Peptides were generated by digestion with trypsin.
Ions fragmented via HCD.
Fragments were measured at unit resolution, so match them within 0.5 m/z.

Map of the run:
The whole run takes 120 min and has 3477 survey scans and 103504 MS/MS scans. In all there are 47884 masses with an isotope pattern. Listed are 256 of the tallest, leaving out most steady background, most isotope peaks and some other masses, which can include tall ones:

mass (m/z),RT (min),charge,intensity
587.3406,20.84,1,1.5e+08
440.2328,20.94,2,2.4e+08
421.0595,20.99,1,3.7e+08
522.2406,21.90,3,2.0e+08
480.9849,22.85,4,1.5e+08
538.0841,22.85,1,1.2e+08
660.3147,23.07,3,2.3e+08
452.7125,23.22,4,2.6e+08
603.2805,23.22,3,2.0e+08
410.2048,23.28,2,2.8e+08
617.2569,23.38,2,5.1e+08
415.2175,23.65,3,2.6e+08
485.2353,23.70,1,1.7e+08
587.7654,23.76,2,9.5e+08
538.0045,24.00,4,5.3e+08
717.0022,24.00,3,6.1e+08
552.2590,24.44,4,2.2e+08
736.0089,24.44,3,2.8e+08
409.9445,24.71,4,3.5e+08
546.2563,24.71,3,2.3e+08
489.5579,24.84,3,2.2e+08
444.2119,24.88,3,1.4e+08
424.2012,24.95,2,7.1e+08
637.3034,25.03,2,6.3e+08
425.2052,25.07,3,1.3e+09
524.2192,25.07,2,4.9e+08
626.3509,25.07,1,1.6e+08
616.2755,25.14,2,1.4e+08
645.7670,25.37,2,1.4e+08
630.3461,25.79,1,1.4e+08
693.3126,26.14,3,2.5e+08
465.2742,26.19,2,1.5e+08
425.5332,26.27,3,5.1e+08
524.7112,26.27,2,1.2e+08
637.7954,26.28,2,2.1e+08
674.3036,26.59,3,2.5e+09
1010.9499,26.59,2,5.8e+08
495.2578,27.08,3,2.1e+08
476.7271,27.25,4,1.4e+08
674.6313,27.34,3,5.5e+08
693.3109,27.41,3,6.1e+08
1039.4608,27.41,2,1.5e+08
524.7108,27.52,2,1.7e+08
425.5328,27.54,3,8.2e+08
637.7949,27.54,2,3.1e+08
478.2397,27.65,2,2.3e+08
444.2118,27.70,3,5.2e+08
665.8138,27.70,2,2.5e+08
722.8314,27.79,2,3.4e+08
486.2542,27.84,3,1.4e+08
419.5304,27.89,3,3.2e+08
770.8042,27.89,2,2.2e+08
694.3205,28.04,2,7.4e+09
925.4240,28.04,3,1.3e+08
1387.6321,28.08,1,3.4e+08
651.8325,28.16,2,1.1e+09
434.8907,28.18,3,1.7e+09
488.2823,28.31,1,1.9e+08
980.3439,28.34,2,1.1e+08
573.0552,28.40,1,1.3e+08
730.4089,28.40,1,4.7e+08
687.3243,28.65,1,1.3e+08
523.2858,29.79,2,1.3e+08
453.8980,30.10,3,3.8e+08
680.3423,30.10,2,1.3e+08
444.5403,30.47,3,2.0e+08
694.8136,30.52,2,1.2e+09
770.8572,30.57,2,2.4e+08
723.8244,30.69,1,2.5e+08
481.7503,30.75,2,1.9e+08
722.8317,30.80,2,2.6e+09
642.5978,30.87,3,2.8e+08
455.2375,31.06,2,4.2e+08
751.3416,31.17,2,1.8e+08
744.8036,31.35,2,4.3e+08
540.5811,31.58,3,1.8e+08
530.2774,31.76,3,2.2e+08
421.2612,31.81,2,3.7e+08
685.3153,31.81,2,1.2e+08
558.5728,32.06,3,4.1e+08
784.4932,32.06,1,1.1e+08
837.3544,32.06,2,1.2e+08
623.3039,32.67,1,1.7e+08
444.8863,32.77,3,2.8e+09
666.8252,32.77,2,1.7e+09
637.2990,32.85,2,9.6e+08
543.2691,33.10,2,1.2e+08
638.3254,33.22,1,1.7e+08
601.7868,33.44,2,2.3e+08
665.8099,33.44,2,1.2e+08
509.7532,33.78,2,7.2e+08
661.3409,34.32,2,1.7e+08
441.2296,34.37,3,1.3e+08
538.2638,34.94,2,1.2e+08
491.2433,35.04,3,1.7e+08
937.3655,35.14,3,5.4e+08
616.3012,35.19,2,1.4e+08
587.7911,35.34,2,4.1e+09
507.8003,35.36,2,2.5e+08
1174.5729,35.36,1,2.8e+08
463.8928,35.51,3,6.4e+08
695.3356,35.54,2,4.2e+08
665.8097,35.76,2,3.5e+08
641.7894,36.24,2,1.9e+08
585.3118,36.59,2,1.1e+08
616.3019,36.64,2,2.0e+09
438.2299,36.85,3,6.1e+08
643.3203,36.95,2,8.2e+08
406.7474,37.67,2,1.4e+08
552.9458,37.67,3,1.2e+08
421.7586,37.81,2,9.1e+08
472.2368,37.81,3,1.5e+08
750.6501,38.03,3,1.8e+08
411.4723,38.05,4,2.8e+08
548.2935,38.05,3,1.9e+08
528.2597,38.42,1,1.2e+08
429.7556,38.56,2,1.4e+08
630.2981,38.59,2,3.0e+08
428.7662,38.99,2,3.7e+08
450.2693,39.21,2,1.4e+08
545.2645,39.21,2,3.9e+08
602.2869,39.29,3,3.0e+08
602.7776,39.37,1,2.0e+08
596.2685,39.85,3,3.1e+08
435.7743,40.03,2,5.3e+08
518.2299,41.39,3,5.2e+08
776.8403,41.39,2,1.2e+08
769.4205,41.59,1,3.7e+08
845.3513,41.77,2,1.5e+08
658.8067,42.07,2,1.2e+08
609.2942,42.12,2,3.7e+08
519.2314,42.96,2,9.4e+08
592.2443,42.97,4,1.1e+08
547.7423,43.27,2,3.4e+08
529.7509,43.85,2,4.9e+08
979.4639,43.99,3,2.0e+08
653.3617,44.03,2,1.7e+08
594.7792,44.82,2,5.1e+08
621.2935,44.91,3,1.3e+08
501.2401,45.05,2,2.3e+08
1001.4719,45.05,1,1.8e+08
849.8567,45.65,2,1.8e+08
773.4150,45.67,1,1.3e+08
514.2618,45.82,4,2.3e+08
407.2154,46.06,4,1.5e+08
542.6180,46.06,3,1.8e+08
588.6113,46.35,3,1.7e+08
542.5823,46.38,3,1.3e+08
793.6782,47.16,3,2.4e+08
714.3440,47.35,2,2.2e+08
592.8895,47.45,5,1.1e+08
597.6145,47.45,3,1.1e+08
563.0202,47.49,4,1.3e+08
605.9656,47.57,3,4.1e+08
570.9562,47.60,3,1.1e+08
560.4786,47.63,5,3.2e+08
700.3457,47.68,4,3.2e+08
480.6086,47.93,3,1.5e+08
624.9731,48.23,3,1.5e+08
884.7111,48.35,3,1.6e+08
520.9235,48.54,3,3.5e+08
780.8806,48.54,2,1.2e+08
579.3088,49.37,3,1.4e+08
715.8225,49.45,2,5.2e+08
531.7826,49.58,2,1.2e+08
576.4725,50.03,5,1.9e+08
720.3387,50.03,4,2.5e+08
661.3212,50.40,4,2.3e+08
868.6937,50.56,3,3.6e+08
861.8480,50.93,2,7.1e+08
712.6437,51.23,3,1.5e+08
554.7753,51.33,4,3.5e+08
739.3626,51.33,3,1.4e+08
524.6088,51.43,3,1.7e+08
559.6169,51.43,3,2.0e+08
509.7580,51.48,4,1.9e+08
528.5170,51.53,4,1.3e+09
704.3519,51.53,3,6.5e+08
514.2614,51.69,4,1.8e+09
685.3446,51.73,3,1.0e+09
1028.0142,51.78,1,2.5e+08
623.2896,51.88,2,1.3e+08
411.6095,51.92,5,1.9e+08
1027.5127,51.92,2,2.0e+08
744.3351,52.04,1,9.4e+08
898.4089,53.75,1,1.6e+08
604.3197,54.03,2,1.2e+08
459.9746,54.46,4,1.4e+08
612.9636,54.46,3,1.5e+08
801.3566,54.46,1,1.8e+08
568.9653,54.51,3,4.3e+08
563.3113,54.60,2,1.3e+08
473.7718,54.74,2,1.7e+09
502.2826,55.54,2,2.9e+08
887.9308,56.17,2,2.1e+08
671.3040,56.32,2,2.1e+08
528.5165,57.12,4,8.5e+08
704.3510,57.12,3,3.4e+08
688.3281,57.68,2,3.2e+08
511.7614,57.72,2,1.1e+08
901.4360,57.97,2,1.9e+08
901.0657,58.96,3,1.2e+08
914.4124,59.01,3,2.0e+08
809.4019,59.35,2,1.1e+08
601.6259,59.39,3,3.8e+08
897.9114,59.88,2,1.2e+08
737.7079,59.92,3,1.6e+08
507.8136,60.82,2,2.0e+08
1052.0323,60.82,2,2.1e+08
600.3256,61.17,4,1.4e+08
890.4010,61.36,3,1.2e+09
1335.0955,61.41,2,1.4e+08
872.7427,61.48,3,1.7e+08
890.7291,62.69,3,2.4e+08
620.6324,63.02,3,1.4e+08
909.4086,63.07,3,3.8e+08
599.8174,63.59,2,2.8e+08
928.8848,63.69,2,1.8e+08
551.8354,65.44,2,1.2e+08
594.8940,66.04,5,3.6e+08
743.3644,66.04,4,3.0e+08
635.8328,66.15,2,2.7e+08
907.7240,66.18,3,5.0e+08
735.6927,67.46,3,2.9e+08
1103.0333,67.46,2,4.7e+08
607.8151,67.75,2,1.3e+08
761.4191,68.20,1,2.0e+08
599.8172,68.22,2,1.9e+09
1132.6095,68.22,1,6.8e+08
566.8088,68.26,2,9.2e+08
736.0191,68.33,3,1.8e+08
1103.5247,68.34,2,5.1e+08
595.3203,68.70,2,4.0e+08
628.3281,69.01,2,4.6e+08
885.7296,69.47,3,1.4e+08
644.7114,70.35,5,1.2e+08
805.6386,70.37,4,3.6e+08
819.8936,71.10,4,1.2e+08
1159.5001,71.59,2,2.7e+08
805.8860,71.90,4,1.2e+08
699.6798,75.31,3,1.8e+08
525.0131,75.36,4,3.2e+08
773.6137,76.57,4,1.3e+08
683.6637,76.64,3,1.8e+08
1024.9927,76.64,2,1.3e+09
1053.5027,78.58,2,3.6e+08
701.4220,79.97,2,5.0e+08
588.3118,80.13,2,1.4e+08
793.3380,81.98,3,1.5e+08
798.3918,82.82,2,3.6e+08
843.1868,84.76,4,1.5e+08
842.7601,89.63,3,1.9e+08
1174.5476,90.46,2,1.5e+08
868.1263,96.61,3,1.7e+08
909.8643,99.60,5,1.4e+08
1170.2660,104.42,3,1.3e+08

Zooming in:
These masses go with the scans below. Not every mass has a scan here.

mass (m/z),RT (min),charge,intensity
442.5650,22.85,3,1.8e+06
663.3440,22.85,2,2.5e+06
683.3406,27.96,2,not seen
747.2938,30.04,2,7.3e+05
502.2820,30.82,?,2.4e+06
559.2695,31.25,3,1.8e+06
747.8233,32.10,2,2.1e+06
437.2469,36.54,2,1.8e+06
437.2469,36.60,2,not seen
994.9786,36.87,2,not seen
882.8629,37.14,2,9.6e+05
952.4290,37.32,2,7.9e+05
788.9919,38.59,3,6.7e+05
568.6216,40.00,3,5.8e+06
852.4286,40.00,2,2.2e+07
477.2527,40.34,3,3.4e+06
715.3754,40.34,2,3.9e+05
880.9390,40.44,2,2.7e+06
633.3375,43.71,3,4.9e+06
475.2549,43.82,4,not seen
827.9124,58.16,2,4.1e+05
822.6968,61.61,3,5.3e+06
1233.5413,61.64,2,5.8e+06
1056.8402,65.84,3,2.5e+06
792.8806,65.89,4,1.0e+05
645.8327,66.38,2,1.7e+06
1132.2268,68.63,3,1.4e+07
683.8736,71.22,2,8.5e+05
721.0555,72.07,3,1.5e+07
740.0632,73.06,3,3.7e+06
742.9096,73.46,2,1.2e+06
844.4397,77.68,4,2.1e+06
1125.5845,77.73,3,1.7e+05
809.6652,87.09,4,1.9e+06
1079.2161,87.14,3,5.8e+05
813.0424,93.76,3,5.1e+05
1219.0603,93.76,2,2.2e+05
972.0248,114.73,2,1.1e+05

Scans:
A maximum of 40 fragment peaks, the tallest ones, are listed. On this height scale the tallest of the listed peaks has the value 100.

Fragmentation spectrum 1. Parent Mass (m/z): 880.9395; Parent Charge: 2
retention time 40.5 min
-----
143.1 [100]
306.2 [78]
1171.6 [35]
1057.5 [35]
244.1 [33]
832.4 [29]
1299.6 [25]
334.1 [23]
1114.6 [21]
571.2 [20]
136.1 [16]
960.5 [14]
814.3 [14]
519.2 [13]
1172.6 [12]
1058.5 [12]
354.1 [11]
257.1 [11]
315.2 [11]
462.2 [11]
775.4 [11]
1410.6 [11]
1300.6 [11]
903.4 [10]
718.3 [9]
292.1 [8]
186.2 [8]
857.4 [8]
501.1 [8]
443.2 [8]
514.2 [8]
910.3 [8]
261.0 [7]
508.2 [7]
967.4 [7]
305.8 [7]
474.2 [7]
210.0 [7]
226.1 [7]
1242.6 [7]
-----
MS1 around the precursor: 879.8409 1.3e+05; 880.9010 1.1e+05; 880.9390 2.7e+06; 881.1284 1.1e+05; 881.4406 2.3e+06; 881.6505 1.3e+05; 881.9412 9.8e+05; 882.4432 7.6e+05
Candidate sequences:
1. (cam)-LYQGAGGPGAGGFGAQAPK (65%)
Matched peaks: {"a1": 143.1, "a2": 306.2, "y14": 1171.6, "y12": 1057.5, "y2": 244.1, "y9": 832.4, "y16": 1299.6, "b2": 334.1, "y13": 1114.6, "y6": 571.2, "imm. Y": 136.1, "y11": 960.5, "b4": 519.2, "y12 13C": 1058.5, "y3": 315.2, "b3": 462.2, "y8": 775.4, "y17-NH3": 1410.6, "y10": 903.4, "y7": 718.3, "b4-H2O": 501.1, "y4": 443.2, "y5": 514.2, "y2-H2O": 226.1, "y15": 1242.6}

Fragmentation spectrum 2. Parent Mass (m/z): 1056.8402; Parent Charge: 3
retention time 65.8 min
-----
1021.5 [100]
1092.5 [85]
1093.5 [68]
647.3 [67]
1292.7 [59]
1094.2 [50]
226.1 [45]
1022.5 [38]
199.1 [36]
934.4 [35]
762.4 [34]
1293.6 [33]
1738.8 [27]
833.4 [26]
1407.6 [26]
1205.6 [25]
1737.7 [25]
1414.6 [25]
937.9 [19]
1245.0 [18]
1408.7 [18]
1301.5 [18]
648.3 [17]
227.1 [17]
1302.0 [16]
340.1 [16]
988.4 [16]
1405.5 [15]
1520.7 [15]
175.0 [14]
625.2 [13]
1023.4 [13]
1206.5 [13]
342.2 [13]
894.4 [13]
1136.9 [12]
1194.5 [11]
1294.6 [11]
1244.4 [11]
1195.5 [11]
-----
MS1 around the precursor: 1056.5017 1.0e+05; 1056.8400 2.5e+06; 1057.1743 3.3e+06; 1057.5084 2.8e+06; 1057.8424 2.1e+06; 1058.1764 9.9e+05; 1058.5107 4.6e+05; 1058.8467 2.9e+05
Candidate sequences:
1. LLDPQNTNSPLTHGC(cam)LDSLASTADIC(cam)QAR (99%)
Matched peaks: {"y9": 1021.5, "y10": 1092.5, "y10 13C": 1093.5, "y5": 647.3, "y12": 1292.7, "y9 13C": 1022.5, "a2": 199.1, "y8": 934.4, "y6": 762.4, "y12 13C": 1293.6, "y16 13C": 1738.8, "y7": 833.4, "y13": 1407.6, "y11": 1205.6, "y16": 1737.7, "y26^2+ or b13-NH3": 1414.6, "y17^2+": 937.9, "y23^2+": 1245.0, "y13 13C": 1408.7, "y24^2+": 1301.5, "y5 13C": 648.3, "y18^2+": 988.4, "y14": 1520.7, "y1": 175.0, "y11 13C": 1206.5, "b3": 342.2, "y21^2+": 1136.9, "y22^2+": 1194.5}

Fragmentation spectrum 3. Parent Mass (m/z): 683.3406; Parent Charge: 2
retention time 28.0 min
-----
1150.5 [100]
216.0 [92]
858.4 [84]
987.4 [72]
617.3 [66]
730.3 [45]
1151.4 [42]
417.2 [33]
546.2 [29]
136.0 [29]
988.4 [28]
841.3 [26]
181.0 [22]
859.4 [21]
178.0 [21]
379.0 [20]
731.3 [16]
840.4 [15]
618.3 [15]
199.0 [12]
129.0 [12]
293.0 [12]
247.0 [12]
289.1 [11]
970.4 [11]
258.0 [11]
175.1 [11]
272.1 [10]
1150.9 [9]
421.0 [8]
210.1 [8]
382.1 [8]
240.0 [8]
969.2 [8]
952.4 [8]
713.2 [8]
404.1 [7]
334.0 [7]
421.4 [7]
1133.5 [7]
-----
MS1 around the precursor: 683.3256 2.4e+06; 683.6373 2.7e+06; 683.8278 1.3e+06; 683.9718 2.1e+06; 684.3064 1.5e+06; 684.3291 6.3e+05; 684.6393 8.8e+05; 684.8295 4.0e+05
Candidate sequences:
1. SQYEQLAEKNR (99%)
Matched peaks: {"y9": 1150.5, "b2": 216.0, "y7": 858.4, "y8": 987.4, "y5": 617.3, "y6": 730.3, "y3": 417.2, "y4": 546.2, "imm. Y": 136.0, "y8 13C": 988.4, "y7-NH3": 841.3, "y7 13C": 859.4, "b3": 379.0, "y6 13C": 731.3, "y7-H2O": 840.4, "y5 13C": 618.3, "b2-NH3": 199.0, "y2": 289.1, "y8-NH3": 970.4, "y1": 175.1, "y2-NH3": 272.1, "y6-NH3": 713.2, "y9-NH3": 1133.5}

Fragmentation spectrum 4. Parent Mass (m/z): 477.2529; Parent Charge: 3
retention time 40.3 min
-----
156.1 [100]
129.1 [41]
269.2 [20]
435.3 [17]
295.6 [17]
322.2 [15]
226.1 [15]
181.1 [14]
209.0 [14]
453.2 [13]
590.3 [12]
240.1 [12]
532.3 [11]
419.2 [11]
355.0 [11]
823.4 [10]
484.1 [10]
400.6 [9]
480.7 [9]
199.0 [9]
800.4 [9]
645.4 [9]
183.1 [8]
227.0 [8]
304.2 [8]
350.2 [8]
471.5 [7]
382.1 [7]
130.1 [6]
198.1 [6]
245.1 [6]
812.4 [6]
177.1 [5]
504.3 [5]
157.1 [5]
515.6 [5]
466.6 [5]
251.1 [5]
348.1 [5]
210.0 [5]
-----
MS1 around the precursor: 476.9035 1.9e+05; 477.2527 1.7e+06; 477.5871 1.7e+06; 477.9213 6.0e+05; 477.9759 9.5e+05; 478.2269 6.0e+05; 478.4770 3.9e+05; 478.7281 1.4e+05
Candidate sequences:
1. QDEEKPLHALLH (99%)
Matched peaks: {"y1": 156.1, "y2": 269.2, "y4-H2O": 435.3, "y5^2+": 295.6, "b2-H2O": 226.1, "y4": 453.2, "y5": 590.3, "b3-H2O or b6-H2O^2+": 355.0, "b4-H2O": 484.1, "y7^2+": 400.6, "b8-NH3^2+ or b8-H2O^2+": 480.7, "y7": 800.4, "p-H2O^3+": 471.5, "y3": 382.1, "y2-H2O": 251.1}

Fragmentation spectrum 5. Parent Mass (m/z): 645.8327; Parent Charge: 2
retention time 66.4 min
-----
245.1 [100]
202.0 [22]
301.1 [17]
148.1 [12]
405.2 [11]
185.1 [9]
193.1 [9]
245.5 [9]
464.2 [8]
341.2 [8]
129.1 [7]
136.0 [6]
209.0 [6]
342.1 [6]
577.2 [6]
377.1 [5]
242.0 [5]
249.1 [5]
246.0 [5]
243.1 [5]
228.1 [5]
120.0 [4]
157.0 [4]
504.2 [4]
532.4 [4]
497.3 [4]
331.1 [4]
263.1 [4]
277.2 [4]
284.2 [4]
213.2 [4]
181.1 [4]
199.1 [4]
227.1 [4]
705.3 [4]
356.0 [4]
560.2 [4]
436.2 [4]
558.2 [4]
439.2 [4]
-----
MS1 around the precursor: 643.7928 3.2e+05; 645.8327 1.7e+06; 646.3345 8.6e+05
Candidate sequences:
1. SNVYLQVLEPE (99%)
Matched peaks: {"y2": 245.1, "b2": 202.0, "b3": 301.1, "y1": 148.1, "b2-NH3": 185.1, "b4": 464.2, "imm. Y": 136.0, "b3-NH3": 284.2, "y2-H2O": 227.1, "b6": 705.3, "b5-NH3": 560.2, "a4": 436.2}

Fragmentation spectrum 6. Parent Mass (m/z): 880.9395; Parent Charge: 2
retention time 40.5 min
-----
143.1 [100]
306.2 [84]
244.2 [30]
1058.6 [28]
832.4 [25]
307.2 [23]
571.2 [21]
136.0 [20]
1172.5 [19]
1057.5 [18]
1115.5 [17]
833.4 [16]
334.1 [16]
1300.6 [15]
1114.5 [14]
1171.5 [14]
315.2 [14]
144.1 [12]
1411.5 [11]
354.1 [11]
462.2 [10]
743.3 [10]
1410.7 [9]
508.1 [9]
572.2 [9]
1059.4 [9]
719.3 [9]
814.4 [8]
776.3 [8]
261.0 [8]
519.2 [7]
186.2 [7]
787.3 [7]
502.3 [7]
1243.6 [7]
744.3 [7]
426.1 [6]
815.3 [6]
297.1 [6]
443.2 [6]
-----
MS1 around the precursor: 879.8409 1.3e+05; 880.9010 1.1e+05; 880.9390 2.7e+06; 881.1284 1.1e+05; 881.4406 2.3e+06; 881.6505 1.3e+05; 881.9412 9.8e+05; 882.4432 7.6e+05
Candidate sequences:
1. (cam)-LYQGAGGPGAGGFGAQAPK (60%)
Matched peaks: {"a1": 143.1, "a2": 306.2, "y2": 244.2, "y9": 832.4, "y6": 571.2, "imm. Y": 136.0, "b13-H2O": 1172.5, "y12": 1057.5, "y9 13C": 833.4, "b2": 334.1, "b15-H2O": 1300.6, "y13": 1114.5, "y14": 1171.5, "y3": 315.2, "b3": 462.2, "y17-NH3": 1410.7, "y9-H2O": 814.4, "b4": 519.2, "b4-NH3": 502.3, "y4-NH3": 426.1, "y3-H2O": 297.1, "y4": 443.2}

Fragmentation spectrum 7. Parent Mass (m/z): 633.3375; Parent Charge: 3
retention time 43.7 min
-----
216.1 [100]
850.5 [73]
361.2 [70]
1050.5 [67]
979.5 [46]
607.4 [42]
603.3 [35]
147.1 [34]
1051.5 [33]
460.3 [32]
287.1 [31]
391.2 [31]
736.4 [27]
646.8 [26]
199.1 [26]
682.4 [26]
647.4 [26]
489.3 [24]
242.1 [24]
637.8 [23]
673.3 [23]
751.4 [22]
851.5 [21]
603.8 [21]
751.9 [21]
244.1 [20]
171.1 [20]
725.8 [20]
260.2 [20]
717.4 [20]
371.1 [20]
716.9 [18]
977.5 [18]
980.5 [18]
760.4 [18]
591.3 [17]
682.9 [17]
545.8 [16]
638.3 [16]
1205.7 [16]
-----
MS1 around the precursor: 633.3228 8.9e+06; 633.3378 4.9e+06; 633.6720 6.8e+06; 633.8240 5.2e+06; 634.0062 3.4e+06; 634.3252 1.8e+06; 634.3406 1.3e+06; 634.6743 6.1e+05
Candidate sequences:
1. LKIRISHELDSASSEVN (99%)
Matched peaks: {"y3": 361.2, "y10": 1050.5, "b5-NH3": 607.4, "b10^2+": 603.3, "y10 13C": 1051.5, "b11^2+": 646.8, "b12^2+": 682.4, "b8^2+": 489.3, "b2": 242.1, "y12^2+": 637.8, "b13^2+": 725.8, "b13-H2O^2+": 716.9, "b8": 977.5, "b14-H2O^2+": 760.4, "b9^2+": 545.8, "b10": 1205.7}

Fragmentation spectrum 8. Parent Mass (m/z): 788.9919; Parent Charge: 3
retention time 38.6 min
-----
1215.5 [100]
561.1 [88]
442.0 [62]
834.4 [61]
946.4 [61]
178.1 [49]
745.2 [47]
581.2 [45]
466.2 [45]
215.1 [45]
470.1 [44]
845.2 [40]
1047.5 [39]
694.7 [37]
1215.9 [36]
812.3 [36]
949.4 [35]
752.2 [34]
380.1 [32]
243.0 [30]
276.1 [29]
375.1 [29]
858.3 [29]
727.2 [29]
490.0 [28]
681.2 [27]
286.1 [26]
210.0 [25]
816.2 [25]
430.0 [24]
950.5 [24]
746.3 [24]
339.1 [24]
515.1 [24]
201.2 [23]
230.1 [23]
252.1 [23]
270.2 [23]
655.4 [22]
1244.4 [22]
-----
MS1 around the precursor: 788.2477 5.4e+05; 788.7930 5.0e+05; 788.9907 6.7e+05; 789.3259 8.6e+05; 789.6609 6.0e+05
Candidate sequences:
1. LSTDC(cam)VDADGSSHADGAEWTRD (90%)
Matched peaks: {"b11^2+": 561.1, "y7": 834.4, "y16^2+": 845.2, "y13^2+": 694.7, "y8": 949.4, "y14^2+": 752.2, "y8 13C": 950.5, "b2": 201.2, "y11": 1244.4}

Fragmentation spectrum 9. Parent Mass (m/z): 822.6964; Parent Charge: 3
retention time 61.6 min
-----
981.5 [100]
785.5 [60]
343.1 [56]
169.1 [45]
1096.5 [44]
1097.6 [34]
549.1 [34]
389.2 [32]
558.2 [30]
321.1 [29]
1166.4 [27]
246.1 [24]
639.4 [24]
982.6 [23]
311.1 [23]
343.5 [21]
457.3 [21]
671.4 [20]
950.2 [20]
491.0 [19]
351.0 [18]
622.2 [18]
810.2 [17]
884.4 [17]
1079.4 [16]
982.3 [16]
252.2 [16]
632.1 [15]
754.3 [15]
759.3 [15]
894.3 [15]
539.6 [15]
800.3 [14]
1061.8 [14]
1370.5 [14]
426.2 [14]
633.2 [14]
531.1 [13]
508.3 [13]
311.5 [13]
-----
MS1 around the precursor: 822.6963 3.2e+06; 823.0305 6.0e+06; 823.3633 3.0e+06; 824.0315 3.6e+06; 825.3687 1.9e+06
Candidate sequences:
1. C(cam)C(cam)LDTC(cam)GTEC(cam)LDPVNITNPVK (99%)
Matched peaks: {"y9": 981.5, "y7": 785.5, "y3": 343.1, "y10": 1096.5, "y10 13C": 1097.6, "b4 or y10^2+": 549.1, "y5": 558.2, "b2": 321.1, "y2": 246.1, "y4": 457.3, "y6": 671.4, "b8-H2O": 950.2, "a5": 622.2, "b6": 810.2, "y8": 884.4, "b9-H2O or y10-NH3": 1079.4, "b5-H2O": 632.1, "y14^2+": 800.3, "b11": 1370.5, "b4-H2O": 531.1}

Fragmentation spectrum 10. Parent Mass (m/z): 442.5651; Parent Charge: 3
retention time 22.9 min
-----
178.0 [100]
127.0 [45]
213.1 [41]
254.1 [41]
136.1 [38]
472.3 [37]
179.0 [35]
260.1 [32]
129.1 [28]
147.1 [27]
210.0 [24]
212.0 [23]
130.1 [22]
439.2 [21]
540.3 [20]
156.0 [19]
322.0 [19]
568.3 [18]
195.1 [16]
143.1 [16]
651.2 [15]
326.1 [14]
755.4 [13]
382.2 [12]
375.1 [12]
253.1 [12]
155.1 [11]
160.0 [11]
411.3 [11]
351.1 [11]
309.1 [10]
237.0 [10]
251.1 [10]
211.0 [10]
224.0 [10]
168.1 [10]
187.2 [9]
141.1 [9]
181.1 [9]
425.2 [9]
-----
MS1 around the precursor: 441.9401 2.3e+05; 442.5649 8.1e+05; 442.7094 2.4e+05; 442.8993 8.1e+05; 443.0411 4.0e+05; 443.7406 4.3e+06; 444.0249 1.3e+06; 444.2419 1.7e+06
Candidate sequences:
1. RPQGETNAPDLK (99%)
Matched peaks: {"b2": 254.1, "y4": 472.3, "y2": 260.1, "a1": 129.1, "y1": 147.1, "b4": 439.2, "a5": 540.3, "b5": 568.3, "b3": 382.2, "y3": 375.1}

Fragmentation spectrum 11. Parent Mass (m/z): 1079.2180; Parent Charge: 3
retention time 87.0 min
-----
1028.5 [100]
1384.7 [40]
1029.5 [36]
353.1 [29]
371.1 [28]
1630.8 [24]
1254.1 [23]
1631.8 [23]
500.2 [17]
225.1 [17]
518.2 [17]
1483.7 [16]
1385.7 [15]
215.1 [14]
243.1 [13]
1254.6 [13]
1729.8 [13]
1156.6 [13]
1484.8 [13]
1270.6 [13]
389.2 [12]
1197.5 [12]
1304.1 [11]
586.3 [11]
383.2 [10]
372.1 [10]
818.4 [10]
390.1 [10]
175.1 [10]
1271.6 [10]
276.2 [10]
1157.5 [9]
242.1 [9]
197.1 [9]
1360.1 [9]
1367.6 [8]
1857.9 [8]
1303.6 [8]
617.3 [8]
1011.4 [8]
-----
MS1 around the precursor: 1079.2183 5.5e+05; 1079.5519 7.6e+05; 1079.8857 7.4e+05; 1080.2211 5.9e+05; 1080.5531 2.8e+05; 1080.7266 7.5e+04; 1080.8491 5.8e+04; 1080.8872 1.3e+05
Candidate sequences:
1. ELQFLVLENEYQVFVNNKPIC(cam)QFAHR (99%)
Matched peaks: {"y8": 1028.5, "y11": 1384.7, "y8 13C": 1029.5, "b3-H2O": 353.1, "b3": 371.1, "y13": 1630.8, "y20^2+": 1254.1, "y13 13C": 1631.8, "b4-H2O": 500.2, "b2-H2O": 225.1, "b4": 518.2, "y12": 1483.7, "y11 13C": 1385.7, "a2": 215.1, "b2": 243.1, "y14": 1729.8, "y9": 1156.6, "y12 13C": 1484.8, "y10": 1270.6, "y19^2+ or b10-H2O": 1197.5, "y3": 383.2, "b3 13C": 372.1, "y6": 818.4, "y1": 175.1, "y10 13C": 1271.6, "y9 13C": 1157.5, "y22^2+": 1360.1, "y11-NH3": 1367.6, "y15": 1857.9, "y21^2+": 1303.6}

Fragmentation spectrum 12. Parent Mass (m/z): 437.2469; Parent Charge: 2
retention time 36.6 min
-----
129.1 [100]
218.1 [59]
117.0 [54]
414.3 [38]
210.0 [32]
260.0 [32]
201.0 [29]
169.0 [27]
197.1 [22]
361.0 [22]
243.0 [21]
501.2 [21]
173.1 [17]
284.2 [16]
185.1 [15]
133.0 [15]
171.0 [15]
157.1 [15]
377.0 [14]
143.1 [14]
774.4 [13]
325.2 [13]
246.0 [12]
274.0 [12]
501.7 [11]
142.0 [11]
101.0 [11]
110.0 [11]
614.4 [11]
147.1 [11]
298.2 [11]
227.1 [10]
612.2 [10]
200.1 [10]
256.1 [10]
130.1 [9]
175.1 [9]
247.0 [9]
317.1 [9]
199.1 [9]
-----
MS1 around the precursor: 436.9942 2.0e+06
Candidate sequences:
1. VC(cam)LSPVKA (99%)
Matched peaks: {"y2": 218.1, "y4": 414.3, "b2": 260.0, "y5": 501.2, "y7": 774.4, "y6": 614.4, "y2-H2O": 200.1, "y3": 317.1}

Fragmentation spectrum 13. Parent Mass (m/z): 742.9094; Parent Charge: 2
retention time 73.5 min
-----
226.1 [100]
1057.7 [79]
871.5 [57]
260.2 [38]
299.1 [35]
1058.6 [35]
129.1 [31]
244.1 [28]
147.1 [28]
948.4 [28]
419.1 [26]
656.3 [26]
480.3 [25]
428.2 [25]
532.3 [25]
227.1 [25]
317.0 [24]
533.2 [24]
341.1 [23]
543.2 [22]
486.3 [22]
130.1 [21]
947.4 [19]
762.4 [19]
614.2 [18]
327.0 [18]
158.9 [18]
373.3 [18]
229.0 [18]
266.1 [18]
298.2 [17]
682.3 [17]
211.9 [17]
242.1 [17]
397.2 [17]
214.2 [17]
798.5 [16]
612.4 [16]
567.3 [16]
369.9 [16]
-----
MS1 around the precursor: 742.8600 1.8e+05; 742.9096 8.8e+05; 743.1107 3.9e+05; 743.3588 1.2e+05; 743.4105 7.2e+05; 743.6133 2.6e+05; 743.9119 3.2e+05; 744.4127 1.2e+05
Candidate sequences:
1. DSPQWSQGLILLK (99%)
Matched peaks: {"y9": 1057.7, "y8": 871.5, "y2": 260.2, "y9 13C": 1058.6, "y1-H2O": 129.1, "y1": 147.1, "y6": 656.3, "b4": 428.2, "y4": 486.3, "b5": 614.2, "imm. W": 158.9, "y3": 373.3, "y2-H2O": 242.1}

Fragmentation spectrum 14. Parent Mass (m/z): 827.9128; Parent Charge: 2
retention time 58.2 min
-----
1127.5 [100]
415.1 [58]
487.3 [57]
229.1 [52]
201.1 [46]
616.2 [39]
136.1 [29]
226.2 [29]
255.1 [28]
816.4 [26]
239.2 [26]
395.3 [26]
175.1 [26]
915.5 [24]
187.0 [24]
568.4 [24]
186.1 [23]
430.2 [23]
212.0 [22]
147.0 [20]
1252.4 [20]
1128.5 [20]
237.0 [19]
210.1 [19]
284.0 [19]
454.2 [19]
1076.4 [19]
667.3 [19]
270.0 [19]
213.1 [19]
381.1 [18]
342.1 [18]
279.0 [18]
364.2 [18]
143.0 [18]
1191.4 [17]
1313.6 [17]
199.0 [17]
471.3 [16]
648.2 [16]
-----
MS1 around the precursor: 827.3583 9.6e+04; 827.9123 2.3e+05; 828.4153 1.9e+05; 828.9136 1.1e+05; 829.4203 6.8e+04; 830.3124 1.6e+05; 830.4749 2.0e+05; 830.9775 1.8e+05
Candidate sequences:
1. LDIDAPDVSIEGPEGK (99%)
Matched peaks: {"y11": 1127.5, "y5": 487.3, "b2": 229.1, "a2": 201.1, "y6": 616.2, "y8": 816.4, "y9": 915.5, "y2-NH3": 187.0, "y2-H2O": 186.1, "y4": 430.2, "y1": 147.0, "y11 13C": 1128.5, "b3": 342.1, "y13": 1313.6}

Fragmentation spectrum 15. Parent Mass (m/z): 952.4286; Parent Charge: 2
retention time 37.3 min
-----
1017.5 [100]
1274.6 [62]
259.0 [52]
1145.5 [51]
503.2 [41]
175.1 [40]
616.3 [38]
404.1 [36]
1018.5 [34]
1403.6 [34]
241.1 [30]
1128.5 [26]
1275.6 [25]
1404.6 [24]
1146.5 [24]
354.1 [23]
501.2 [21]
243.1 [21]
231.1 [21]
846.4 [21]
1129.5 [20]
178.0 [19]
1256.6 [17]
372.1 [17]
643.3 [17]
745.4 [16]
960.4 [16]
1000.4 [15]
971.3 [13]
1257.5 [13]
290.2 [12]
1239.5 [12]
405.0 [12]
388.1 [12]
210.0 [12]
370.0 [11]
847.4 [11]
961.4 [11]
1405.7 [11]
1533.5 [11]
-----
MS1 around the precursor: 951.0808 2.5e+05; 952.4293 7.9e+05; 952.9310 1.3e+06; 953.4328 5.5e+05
Candidate sequences:
1. EELEEEQGNTELVNDR (99%)
Matched peaks: {"y9": 1017.5, "y11": 1274.6, "b2": 259.0, "y10": 1145.5, "y4": 503.2, "y1": 175.1, "y5": 616.3, "y3": 404.1, "y9 13C": 1018.5, "y12": 1403.6, "b2-H2O": 241.1, "y10-NH3": 1128.5, "y11 13C": 1275.6, "y12 13C": 1404.6, "y10 13C": 1146.5, "b3-H2O": 354.1, "b4": 501.2, "a2": 231.1, "y7": 846.4, "y10-NH3 13C": 1129.5, "y11-H2O": 1256.6, "b3": 372.1, "y6": 745.4, "y8": 960.4, "y9-NH3": 1000.4, "y2": 290.2, "y3 13C": 405.0, "y7 13C": 847.4, "y8 13C": 961.4}

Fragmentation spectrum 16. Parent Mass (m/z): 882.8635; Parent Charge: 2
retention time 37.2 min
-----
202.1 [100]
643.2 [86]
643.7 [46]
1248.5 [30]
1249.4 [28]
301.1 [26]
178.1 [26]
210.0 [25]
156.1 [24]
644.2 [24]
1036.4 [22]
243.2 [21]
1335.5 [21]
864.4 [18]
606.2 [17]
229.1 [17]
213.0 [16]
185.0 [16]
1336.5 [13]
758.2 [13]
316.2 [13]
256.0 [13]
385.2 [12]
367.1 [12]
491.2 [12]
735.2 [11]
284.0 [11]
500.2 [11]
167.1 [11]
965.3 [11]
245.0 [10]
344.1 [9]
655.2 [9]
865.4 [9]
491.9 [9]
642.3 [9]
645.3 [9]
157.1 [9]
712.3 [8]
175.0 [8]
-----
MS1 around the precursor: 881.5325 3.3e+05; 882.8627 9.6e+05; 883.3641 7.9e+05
Candidate sequences:
1. SNVESPDATEEDFTSH (99%)
Matched peaks: {"b2": 202.1, "y11": 1248.5, "y11 13C": 1249.4, "b3": 301.1, "y1": 156.1, "y9": 1036.4, "y2": 243.2, "y12": 1335.5, "y7": 864.4, "y5": 606.2, "b2-NH3": 185.0, "y12 13C": 1336.5, "y4": 491.2, "y6": 735.2, "b3-NH3": 284.0, "b5-NH3": 500.2, "y8": 965.3, "y3": 344.1, "y7 13C": 865.4, "b7-NH3": 712.3}

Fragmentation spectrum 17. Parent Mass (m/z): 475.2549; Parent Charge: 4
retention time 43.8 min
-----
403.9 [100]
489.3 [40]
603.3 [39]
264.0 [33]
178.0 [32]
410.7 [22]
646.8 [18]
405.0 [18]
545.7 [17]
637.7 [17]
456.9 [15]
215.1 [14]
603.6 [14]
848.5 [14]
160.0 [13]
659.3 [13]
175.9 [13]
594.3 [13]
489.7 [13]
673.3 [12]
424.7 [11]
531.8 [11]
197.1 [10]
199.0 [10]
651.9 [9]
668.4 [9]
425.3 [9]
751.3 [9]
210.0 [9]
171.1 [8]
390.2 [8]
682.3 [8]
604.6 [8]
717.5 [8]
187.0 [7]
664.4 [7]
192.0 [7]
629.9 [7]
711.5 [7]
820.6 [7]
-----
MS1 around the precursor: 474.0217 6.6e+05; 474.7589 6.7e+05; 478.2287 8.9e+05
Same neutral mass as scan 7, in a different charge state and at about the same time. Recurring here: scan 7's b8^2+, b9^2+, b10^2+, b11^2+, b12^2+ and y12^2+.
Candidate sequences:
1. LKIRISHELDSASSEVN (99%)
Matched peaks: {"b8^2+": 489.3, "b10^2+": 603.3, "b3^2+": 178.0, "b11^2+": 646.8, "b9^2+": 545.7, "y12^2+": 637.7, "y2-NH3": 215.1, "b7": 848.5, "y11^2+ or b10-H2O^2+": 594.3, "b7^2+": 424.7, "b12^2+": 682.3, "b6": 711.5}

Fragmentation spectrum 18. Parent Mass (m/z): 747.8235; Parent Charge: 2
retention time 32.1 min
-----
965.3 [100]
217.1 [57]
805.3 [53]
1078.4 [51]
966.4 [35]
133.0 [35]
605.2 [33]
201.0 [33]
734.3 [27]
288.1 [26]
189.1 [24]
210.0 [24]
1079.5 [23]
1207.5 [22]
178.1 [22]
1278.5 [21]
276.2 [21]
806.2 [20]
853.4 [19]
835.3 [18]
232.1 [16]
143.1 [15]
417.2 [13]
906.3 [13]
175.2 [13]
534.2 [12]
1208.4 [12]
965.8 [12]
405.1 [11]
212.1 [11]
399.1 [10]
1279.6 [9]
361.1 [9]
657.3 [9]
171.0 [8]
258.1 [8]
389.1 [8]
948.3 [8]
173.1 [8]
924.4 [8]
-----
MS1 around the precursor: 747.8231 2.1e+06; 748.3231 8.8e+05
Candidate sequences:
1. SEAELC(cam)AEAEETR (99%)
Matched peaks: {"y8": 965.3, "b2": 217.1, "y7": 805.3, "y9": 1078.4, "y5": 605.2, "y6": 734.3, "b3": 288.1, "a2": 189.1, "y9 13C": 1079.5, "y10": 1207.5, "y11": 1278.5, "y2": 276.2, "y7 13C": 806.2, "b4": 417.2, "y1": 175.2, "y4": 534.2, "y10 13C": 1208.4, "y3": 405.1, "b4-H2O": 399.1, "y11 13C": 1279.6, "y2-H2O": 258.1, "a4": 389.1, "y8-NH3": 948.3}

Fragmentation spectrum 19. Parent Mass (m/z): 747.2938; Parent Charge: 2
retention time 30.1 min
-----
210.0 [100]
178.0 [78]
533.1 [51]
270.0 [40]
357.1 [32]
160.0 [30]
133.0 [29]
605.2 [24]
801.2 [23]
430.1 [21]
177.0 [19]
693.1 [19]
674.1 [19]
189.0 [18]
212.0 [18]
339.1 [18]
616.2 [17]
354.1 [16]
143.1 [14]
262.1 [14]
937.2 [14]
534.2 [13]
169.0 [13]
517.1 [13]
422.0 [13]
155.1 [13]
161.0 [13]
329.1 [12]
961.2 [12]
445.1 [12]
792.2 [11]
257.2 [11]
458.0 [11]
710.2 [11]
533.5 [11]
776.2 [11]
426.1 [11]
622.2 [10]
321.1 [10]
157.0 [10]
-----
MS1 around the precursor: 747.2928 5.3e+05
Candidate sequences:
1. VGGAC(cam)C(cam)PVC(cam)PGDSTG (99%)
Matched peaks: {"y6": 533.1, "y2-NH3": 160.0, "b6": 605.2, "b8": 801.2, "y2": 177.0, "y7": 693.1, "a7": 674.1, "b9": 961.2, "b5": 445.1, "y8": 792.2, "a4": 257.2, "b2": 157.0}

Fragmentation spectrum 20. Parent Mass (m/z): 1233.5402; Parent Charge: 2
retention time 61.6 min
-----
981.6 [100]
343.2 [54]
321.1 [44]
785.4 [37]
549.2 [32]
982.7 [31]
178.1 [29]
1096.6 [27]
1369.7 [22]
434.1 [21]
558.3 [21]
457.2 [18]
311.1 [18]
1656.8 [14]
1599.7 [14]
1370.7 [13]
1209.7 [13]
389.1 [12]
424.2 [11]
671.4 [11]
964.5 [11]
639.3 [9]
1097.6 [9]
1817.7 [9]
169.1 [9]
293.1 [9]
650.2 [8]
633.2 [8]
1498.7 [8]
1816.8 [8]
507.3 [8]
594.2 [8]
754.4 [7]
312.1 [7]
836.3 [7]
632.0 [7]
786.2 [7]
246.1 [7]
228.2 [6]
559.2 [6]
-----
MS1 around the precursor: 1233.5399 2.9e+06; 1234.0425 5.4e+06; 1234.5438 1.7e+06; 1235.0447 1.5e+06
Same neutral mass as scan 9, at another charge and at about the same time. Recurring here: that scan's y2, y3, y4, y5, y6, y7, y9 and y10.
Candidate sequences:
1. C(cam)C(cam)LDTC(cam)GTEC(cam)LDPVNITNPVK (99%)
Matched peaks: {"y9": 981.6, "y3": 343.2, "b2": 321.1, "y7": 785.4, "b4": 549.2, "y9 13C": 982.7, "y10": 1096.6, "y12": 1369.7, "b3": 434.1, "y5": 558.3, "y4": 457.2, "y15": 1656.8, "y14": 1599.7, "y12 13C": 1370.7, "y11": 1209.7, "y6": 671.4, "y9-NH3": 964.5, "y10 13C": 1097.6, "y16 13C": 1817.7, "a2": 293.1, "b5": 650.2, "b5-NH3": 633.2, "y13": 1498.7, "y16": 1816.8, "b5-H2O": 632.0, "y2": 246.1, "y2-H2O": 228.2, "y5 13C": 559.2}

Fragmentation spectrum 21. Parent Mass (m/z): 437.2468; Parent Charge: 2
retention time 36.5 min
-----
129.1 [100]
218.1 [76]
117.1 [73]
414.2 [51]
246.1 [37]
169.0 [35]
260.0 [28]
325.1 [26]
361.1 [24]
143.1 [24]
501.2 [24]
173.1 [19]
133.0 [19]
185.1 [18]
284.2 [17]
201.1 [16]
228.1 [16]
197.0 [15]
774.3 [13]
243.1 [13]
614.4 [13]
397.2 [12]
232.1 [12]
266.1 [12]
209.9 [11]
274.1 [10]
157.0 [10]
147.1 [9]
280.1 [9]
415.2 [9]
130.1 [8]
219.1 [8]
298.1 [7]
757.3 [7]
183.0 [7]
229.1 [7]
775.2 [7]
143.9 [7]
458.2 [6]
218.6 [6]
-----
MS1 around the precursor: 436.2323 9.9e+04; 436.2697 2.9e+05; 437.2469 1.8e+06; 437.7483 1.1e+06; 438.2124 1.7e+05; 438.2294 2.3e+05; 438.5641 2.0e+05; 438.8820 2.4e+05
The same precursor as scan 12 and at about the same time. Recurring here: scan 12's b2, y2, y4, y5, y6 and y7.
Candidate sequences:
1. VC(cam)LSPVKA (99%)
Matched peaks: {"y2": 218.1, "y4": 414.2, "b2": 260.0, "y5": 501.2, "y2-NH3": 201.1, "y7": 774.3, "y6": 614.4, "y4-NH3": 397.2, "a2": 232.1, "y4 13C": 415.2, "y7-NH3": 757.3, "y7 13C": 775.2}

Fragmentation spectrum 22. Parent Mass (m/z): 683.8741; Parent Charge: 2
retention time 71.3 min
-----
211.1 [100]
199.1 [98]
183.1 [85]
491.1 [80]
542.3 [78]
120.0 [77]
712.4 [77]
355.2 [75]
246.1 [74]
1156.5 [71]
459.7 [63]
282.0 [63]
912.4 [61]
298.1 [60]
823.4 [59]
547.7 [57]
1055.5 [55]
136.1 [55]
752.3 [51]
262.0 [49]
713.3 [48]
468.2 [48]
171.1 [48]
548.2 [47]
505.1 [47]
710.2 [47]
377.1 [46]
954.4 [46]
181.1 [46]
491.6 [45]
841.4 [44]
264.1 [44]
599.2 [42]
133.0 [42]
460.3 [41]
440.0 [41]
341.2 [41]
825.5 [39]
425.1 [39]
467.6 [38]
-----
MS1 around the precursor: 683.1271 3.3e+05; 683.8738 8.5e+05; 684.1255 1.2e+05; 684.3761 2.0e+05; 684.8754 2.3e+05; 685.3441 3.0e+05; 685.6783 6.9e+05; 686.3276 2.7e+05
Candidate sequences:
1. LPTTLELGHC(cam)II (99%)
Matched peaks: {"b2": 211.1, "a2": 183.1, "y4": 542.3, "y6": 712.4, "y10": 1156.5, "y9": 1055.5, "y8": 954.4, "y7": 841.4, "y5": 599.2, "b8": 825.5}

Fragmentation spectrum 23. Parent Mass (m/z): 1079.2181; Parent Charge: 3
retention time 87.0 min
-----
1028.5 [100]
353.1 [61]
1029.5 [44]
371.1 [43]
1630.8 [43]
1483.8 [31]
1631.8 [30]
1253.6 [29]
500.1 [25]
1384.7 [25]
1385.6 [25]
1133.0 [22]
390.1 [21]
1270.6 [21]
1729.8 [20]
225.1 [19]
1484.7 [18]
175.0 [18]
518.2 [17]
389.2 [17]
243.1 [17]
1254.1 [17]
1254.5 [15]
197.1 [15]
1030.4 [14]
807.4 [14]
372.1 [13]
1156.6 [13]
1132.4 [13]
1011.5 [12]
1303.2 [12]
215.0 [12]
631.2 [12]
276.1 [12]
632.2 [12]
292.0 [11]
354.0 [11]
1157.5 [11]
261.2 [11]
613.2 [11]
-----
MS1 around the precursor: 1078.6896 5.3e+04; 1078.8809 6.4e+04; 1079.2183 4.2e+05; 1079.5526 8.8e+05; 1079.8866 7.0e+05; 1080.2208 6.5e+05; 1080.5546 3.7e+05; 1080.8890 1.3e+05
Same precursor as scan 11 and at about the same time. Shared peaks include that scan's y9, y10, y11, y12, y13, y14, y20^2+ and y21^2+.
Candidate sequences:
1. ELQFLVLENEYQVFVNNKPIC(cam)QFAHR (99%)
Matched peaks: {"y8": 1028.5, "b3-H2O": 353.1, "y8 13C": 1029.5, "b3": 371.1, "y13": 1630.8, "y12": 1483.8, "y13 13C": 1631.8, "b4-H2O": 500.1, "y11": 1384.7, "y11 13C": 1385.6, "y18^2+": 1133.0, "y10": 1270.6, "y14": 1729.8, "b2-H2O": 225.1, "y12 13C": 1484.7, "y1": 175.0, "b4": 518.2, "b2": 243.1, "y20^2+": 1254.1, "b3 13C": 372.1, "y9": 1156.6, "y8-NH3 or y16^2+": 1011.5, "y21^2+": 1303.2, "b5": 631.2, "b3-H2O 13C": 354.0, "y9 13C": 1157.5}

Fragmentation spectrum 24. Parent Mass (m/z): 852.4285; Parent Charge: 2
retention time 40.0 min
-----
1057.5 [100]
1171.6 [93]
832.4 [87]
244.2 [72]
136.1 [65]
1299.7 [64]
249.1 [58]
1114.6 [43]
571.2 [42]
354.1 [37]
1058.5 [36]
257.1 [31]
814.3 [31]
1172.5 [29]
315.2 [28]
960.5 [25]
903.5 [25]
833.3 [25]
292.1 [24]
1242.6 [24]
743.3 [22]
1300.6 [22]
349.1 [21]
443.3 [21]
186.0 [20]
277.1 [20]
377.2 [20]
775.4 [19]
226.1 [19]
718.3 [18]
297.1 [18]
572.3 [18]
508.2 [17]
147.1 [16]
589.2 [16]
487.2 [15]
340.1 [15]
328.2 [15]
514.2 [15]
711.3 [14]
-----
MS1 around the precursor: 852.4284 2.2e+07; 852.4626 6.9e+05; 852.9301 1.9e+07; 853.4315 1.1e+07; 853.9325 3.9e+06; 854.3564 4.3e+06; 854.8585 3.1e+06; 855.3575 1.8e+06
Candidate sequences:
1. LYQGAGGPGAGGFGAQAPK (99%)
Matched peaks: {"y12": 1057.5, "y14": 1171.6, "y9": 832.4, "y2": 244.2, "imm. Y": 136.1, "y16": 1299.7, "a2": 249.1, "y13": 1114.6, "y6": 571.2, "y12 13C": 1058.5, "y3": 315.2, "y11": 960.5, "y10": 903.5, "y9 13C": 833.3, "y15": 1242.6, "y16 13C": 1300.6, "y4": 443.3, "b2": 277.1, "a3": 377.2, "y8": 775.4, "y2-H2O": 226.1, "y7": 718.3, "y3-H2O": 297.1, "y1": 147.1, "y5": 514.2}

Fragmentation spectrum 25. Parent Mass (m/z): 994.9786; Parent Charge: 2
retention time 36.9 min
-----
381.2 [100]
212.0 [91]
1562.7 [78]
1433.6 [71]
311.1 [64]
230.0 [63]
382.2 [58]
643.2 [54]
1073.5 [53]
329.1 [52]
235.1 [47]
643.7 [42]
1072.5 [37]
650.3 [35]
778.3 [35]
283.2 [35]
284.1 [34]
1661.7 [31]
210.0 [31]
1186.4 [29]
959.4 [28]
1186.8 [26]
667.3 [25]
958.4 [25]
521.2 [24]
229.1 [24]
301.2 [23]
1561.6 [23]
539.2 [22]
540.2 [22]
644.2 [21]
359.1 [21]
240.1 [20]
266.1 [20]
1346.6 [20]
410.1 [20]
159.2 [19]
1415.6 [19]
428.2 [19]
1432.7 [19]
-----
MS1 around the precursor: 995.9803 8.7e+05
Candidate sequences:
1. AASVVESC(cam)INYQQGTPHK (99%)
Matched peaks: {"y3": 381.2, "b3-H2O": 212.0, "b13-NH3": 1433.6, "b4-H2O": 311.1, "b3": 230.0, "b4": 329.1, "y9": 1072.5, "y6-NH3": 650.3, "y7-NH3": 778.3, "y17^2+": 959.4, "y6": 667.3, "y8": 958.4, "y5-H2O": 521.2, "a4": 301.2, "y13": 1561.6, "y5 or b6-H2O": 539.2, "b7": 644.2, "y2-H2O": 266.1, "b5-H2O": 410.1, "y12-NH3": 1415.6, "b5": 428.2, "y12": 1432.7}

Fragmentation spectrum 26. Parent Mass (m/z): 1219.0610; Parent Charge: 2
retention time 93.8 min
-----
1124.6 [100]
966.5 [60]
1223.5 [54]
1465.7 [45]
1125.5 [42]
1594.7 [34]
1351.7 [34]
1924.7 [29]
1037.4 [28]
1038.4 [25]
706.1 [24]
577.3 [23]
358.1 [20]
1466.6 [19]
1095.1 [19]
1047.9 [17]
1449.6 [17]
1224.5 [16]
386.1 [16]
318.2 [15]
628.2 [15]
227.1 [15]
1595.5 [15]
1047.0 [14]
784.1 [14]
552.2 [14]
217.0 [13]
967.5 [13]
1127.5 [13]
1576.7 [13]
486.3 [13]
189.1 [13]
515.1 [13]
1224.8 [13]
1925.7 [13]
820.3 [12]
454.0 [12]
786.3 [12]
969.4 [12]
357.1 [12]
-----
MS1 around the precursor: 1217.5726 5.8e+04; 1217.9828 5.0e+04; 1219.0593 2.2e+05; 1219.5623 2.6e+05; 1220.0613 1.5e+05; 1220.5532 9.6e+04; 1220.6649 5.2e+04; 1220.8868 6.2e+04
Candidate sequences:
1. SEQPAGC(cam)LENQVSAFLEEIC(cam)R (99%)
Matched peaks: {"y9": 1124.6, "y7": 966.5, "y10": 1223.5, "y12": 1465.7, "y9 13C": 1125.5, "y13": 1594.7, "y11": 1351.7, "y16": 1924.7, "y8": 1037.4, "y5": 706.1, "y4": 577.3, "y12 13C": 1466.6, "y10 13C": 1224.5, "y2-NH3": 318.2, "y18^2+": 1047.0, "b6-H2O": 552.2, "b2": 217.0, "y7 13C": 967.5, "y13-H2O": 1576.7, "a2": 189.1, "y16 13C": 1925.7}

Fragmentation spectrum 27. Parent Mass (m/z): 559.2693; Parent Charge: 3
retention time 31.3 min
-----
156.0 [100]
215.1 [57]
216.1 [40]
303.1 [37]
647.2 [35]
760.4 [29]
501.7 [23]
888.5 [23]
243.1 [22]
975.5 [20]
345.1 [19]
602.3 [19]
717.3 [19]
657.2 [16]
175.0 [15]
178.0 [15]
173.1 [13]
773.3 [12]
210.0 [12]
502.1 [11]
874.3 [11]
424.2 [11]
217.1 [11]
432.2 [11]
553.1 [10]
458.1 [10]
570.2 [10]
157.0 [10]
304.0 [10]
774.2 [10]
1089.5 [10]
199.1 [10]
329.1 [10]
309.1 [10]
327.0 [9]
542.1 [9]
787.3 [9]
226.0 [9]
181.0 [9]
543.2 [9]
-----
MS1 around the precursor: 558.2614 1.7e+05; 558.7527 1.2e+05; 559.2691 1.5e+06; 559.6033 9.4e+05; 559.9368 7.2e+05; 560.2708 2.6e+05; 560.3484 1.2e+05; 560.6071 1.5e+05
Candidate sequences:
1. IESQENSKLSQEFH (99%)
Matched peaks: {"y1": 156.0, "a2": 215.1, "y2": 303.1, "y5": 647.2, "y6": 760.4, "y7": 888.5, "b2": 243.1, "y8": 975.5, "y12^2+": 717.3, "y3": 432.2, "b4": 458.1, "b5-NH3": 570.2, "y9": 1089.5, "y4-H2O": 542.1}

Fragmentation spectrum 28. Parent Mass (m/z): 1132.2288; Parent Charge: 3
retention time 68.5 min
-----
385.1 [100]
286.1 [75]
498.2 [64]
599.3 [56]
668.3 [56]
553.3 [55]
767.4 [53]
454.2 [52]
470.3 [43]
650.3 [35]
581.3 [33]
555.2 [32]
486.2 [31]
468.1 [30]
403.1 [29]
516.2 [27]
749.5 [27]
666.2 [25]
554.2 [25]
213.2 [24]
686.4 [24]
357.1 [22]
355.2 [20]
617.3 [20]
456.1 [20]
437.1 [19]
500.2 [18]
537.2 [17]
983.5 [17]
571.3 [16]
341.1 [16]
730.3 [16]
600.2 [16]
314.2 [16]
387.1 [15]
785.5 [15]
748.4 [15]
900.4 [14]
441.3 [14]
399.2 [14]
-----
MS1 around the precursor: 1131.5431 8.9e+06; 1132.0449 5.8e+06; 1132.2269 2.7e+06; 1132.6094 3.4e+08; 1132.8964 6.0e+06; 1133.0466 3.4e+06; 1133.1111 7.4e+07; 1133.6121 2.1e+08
Candidate sequences: no confident match

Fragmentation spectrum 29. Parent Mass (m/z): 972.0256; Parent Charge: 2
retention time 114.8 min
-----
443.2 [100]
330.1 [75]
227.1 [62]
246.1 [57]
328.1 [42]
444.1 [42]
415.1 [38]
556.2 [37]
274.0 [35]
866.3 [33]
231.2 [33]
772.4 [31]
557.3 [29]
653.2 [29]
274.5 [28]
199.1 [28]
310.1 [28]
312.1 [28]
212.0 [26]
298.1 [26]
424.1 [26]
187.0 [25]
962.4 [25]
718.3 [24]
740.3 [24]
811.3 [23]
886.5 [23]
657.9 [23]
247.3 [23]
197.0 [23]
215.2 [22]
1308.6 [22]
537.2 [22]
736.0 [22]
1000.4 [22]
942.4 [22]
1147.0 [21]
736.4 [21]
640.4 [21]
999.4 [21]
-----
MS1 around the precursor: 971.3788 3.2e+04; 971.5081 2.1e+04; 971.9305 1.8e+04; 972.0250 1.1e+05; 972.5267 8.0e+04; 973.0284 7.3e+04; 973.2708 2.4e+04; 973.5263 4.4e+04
Candidate sequences:
1. ITDLITDLNPETILC(cam)LV (99%)
Matched peaks: {"b4": 443.2, "b3": 330.1, "b5": 556.2, "y2": 231.2, "b7": 772.4, "b3-H2O": 312.1, "a2": 187.0, "y6": 718.3, "b2-H2O": 197.0, "b2": 215.2, "b12-H2O": 1308.6, "b9": 999.4}

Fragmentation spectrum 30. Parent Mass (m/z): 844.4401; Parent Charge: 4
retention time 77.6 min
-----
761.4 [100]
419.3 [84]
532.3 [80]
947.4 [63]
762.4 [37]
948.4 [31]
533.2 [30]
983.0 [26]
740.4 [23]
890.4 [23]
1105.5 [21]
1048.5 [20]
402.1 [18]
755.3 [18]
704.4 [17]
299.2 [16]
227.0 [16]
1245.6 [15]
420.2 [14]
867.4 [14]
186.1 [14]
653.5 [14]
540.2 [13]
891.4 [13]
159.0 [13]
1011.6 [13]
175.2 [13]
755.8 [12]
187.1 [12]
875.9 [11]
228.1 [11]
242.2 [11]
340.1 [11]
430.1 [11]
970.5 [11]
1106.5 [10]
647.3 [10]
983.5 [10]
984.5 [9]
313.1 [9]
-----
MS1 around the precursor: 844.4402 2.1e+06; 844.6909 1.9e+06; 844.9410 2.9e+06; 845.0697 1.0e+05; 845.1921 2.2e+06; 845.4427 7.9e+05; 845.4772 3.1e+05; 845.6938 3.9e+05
Candidate sequences:
1. IKANLLSPFGKNPELQVDFGTGTGEGGDIPFR (99%)
Matched peaks: {"y7": 761.4, "y3": 419.3, "y4": 532.3, "y9": 947.4, "y7 13C": 762.4, "y9 13C": 948.4, "y4 13C": 533.2, "b18^2+": 983.0, "b7": 740.4, "y8": 890.4, "y11": 1105.5, "y10": 1048.5, "y3-NH3": 402.1, "y6": 704.4, "y13-H2O": 1245.6, "y3 13C": 420.2, "b16-NH3^2+ or b16-H2O^2+": 867.4, "b6": 653.5, "b5": 540.2, "y8 13C": 891.4, "y1": 175.2, "b16^2+": 875.9, "b2": 242.2, "y11 13C": 1106.5, "y5": 647.3, "b3": 313.1}

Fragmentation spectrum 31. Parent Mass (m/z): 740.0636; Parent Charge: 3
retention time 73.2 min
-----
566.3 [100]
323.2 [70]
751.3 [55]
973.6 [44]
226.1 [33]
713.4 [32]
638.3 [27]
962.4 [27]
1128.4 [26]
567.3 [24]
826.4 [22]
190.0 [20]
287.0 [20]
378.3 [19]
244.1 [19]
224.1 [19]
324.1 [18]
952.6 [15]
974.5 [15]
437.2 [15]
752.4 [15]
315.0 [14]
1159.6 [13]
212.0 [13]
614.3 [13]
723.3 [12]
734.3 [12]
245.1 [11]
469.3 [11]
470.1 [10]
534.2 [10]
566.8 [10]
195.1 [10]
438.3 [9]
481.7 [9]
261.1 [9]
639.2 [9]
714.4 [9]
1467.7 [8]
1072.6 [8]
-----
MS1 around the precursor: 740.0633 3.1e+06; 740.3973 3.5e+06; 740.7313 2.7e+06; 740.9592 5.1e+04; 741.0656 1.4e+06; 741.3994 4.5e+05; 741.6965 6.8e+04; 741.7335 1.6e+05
Candidate sequences:
1. (cam)-C(cam)PPPELPGGPSVFIFPPKPK (70%)
Matched peaks: {"y5": 566.3, "b6": 751.3, "y8": 973.6, "y2-H2O": 226.1, "y6": 713.4, "b5": 638.3, "b9": 962.4, "b11-H2O": 1128.4, "y7": 826.4, "a1": 190.0, "a2": 287.0, "y2": 244.1, "y18^2+": 952.6, "y8 13C": 974.5, "b6 13C": 752.4, "b2": 315.0, "y10": 1159.6, "b12-H2O^2+": 614.3, "a6": 723.3, "y4": 469.3, "b9^2+": 481.7, "b5 13C": 639.2, "y6 13C": 714.4, "y14": 1467.7, "y9": 1072.6}

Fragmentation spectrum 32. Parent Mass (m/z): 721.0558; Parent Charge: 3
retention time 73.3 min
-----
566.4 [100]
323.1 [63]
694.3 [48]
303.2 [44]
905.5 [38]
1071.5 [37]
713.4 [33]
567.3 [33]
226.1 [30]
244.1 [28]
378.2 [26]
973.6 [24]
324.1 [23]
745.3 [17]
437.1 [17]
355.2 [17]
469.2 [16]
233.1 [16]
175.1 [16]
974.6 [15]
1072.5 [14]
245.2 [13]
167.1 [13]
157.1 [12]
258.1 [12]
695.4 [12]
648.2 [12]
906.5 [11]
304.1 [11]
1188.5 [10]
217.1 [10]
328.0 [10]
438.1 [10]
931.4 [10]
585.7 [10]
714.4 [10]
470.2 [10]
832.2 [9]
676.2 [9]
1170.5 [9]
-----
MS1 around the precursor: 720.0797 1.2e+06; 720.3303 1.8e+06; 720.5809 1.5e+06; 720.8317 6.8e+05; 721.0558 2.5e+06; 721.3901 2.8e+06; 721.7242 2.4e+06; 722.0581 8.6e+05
Candidate sequences:
1. C(cam)PPPELPGGPSVFIFPPKPK (99%)
Matched peaks: {"y5": 566.4, "b6": 694.3, "b9": 905.5, "b11-H2O": 1071.5, "y6": 713.4, "y5 13C": 567.3, "y2": 244.1, "y8": 973.6, "b3 or y3-NH3": 355.2, "y4": 469.2, "y8 13C": 974.6, "b11-H2O 13C": 1072.5, "b2": 258.1, "b9 13C": 906.5, "b12": 1188.5, "b12-H2O^2+": 585.7, "y6 13C": 714.4}

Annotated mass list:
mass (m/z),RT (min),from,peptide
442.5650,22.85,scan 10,RPQGETNAPDLK
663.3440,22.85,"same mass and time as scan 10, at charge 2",RPQGETNAPDLK
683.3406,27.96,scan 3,SQYEQLAEKNR
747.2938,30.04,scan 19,VGGAC(cam)C(cam)PVC(cam)PGDSTG
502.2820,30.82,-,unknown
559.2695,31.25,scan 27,IESQENSKLSQEFH
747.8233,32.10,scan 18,SEAELC(cam)AEAEETR
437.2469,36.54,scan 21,VC(cam)LSPVKA
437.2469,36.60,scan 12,VC(cam)LSPVKA
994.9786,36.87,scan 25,AASVVESC(cam)INYQQGTPHK
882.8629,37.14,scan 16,SNVESPDATEEDFTSH
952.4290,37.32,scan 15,EELEEEQGNTELVNDR
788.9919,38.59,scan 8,LSTDC(cam)VDADGSSHADGAEWTRD
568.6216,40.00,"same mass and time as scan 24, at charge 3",LYQGAGGPGAGGFGAQAPK
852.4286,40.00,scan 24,LYQGAGGPGAGGFGAQAPK
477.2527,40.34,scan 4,QDEEKPLHALLH
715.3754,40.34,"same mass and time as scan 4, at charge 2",QDEEKPLHALLH
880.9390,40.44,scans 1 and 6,(cam)-LYQGAGGPGAGGFGAQAPK (uncertain)
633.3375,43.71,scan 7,LKIRISHELDSASSEVN
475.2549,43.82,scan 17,LKIRISHELDSASSEVN
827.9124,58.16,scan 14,LDIDAPDVSIEGPEGK
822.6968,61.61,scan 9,C(cam)C(cam)LDTC(cam)GTEC(cam)LDPVNITNPVK
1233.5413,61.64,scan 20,C(cam)C(cam)LDTC(cam)GTEC(cam)LDPVNITNPVK
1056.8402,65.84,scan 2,LLDPQNTNSPLTHGC(cam)LDSLASTADIC(cam)QAR
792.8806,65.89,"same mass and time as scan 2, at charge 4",LLDPQNTNSPLTHGC(cam)LDSLASTADIC(cam)QAR
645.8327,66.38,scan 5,SNVYLQVLEPE
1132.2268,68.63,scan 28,unknown
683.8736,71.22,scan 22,LPTTLELGHC(cam)II
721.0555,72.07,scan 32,C(cam)PPPELPGGPSVFIFPPKPK
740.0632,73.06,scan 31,(cam)-C(cam)PPPELPGGPSVFIFPPKPK (uncertain)
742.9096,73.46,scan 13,DSPQWSQGLILLK
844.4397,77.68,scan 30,IKANLLSPFGKNPELQVDFGTGTGEGGDIPFR
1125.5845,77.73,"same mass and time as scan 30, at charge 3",IKANLLSPFGKNPELQVDFGTGTGEGGDIPFR
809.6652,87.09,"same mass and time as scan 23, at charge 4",ELQFLVLENEYQVFVNNKPIC(cam)QFAHR
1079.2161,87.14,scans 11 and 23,ELQFLVLENEYQVFVNNKPIC(cam)QFAHR
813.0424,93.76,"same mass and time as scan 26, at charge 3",SEQPAGC(cam)LENQVSAFLEEIC(cam)R
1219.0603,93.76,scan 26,SEQPAGC(cam)LENQVSAFLEEIC(cam)R
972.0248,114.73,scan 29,ITDLITDLNPETILC(cam)LV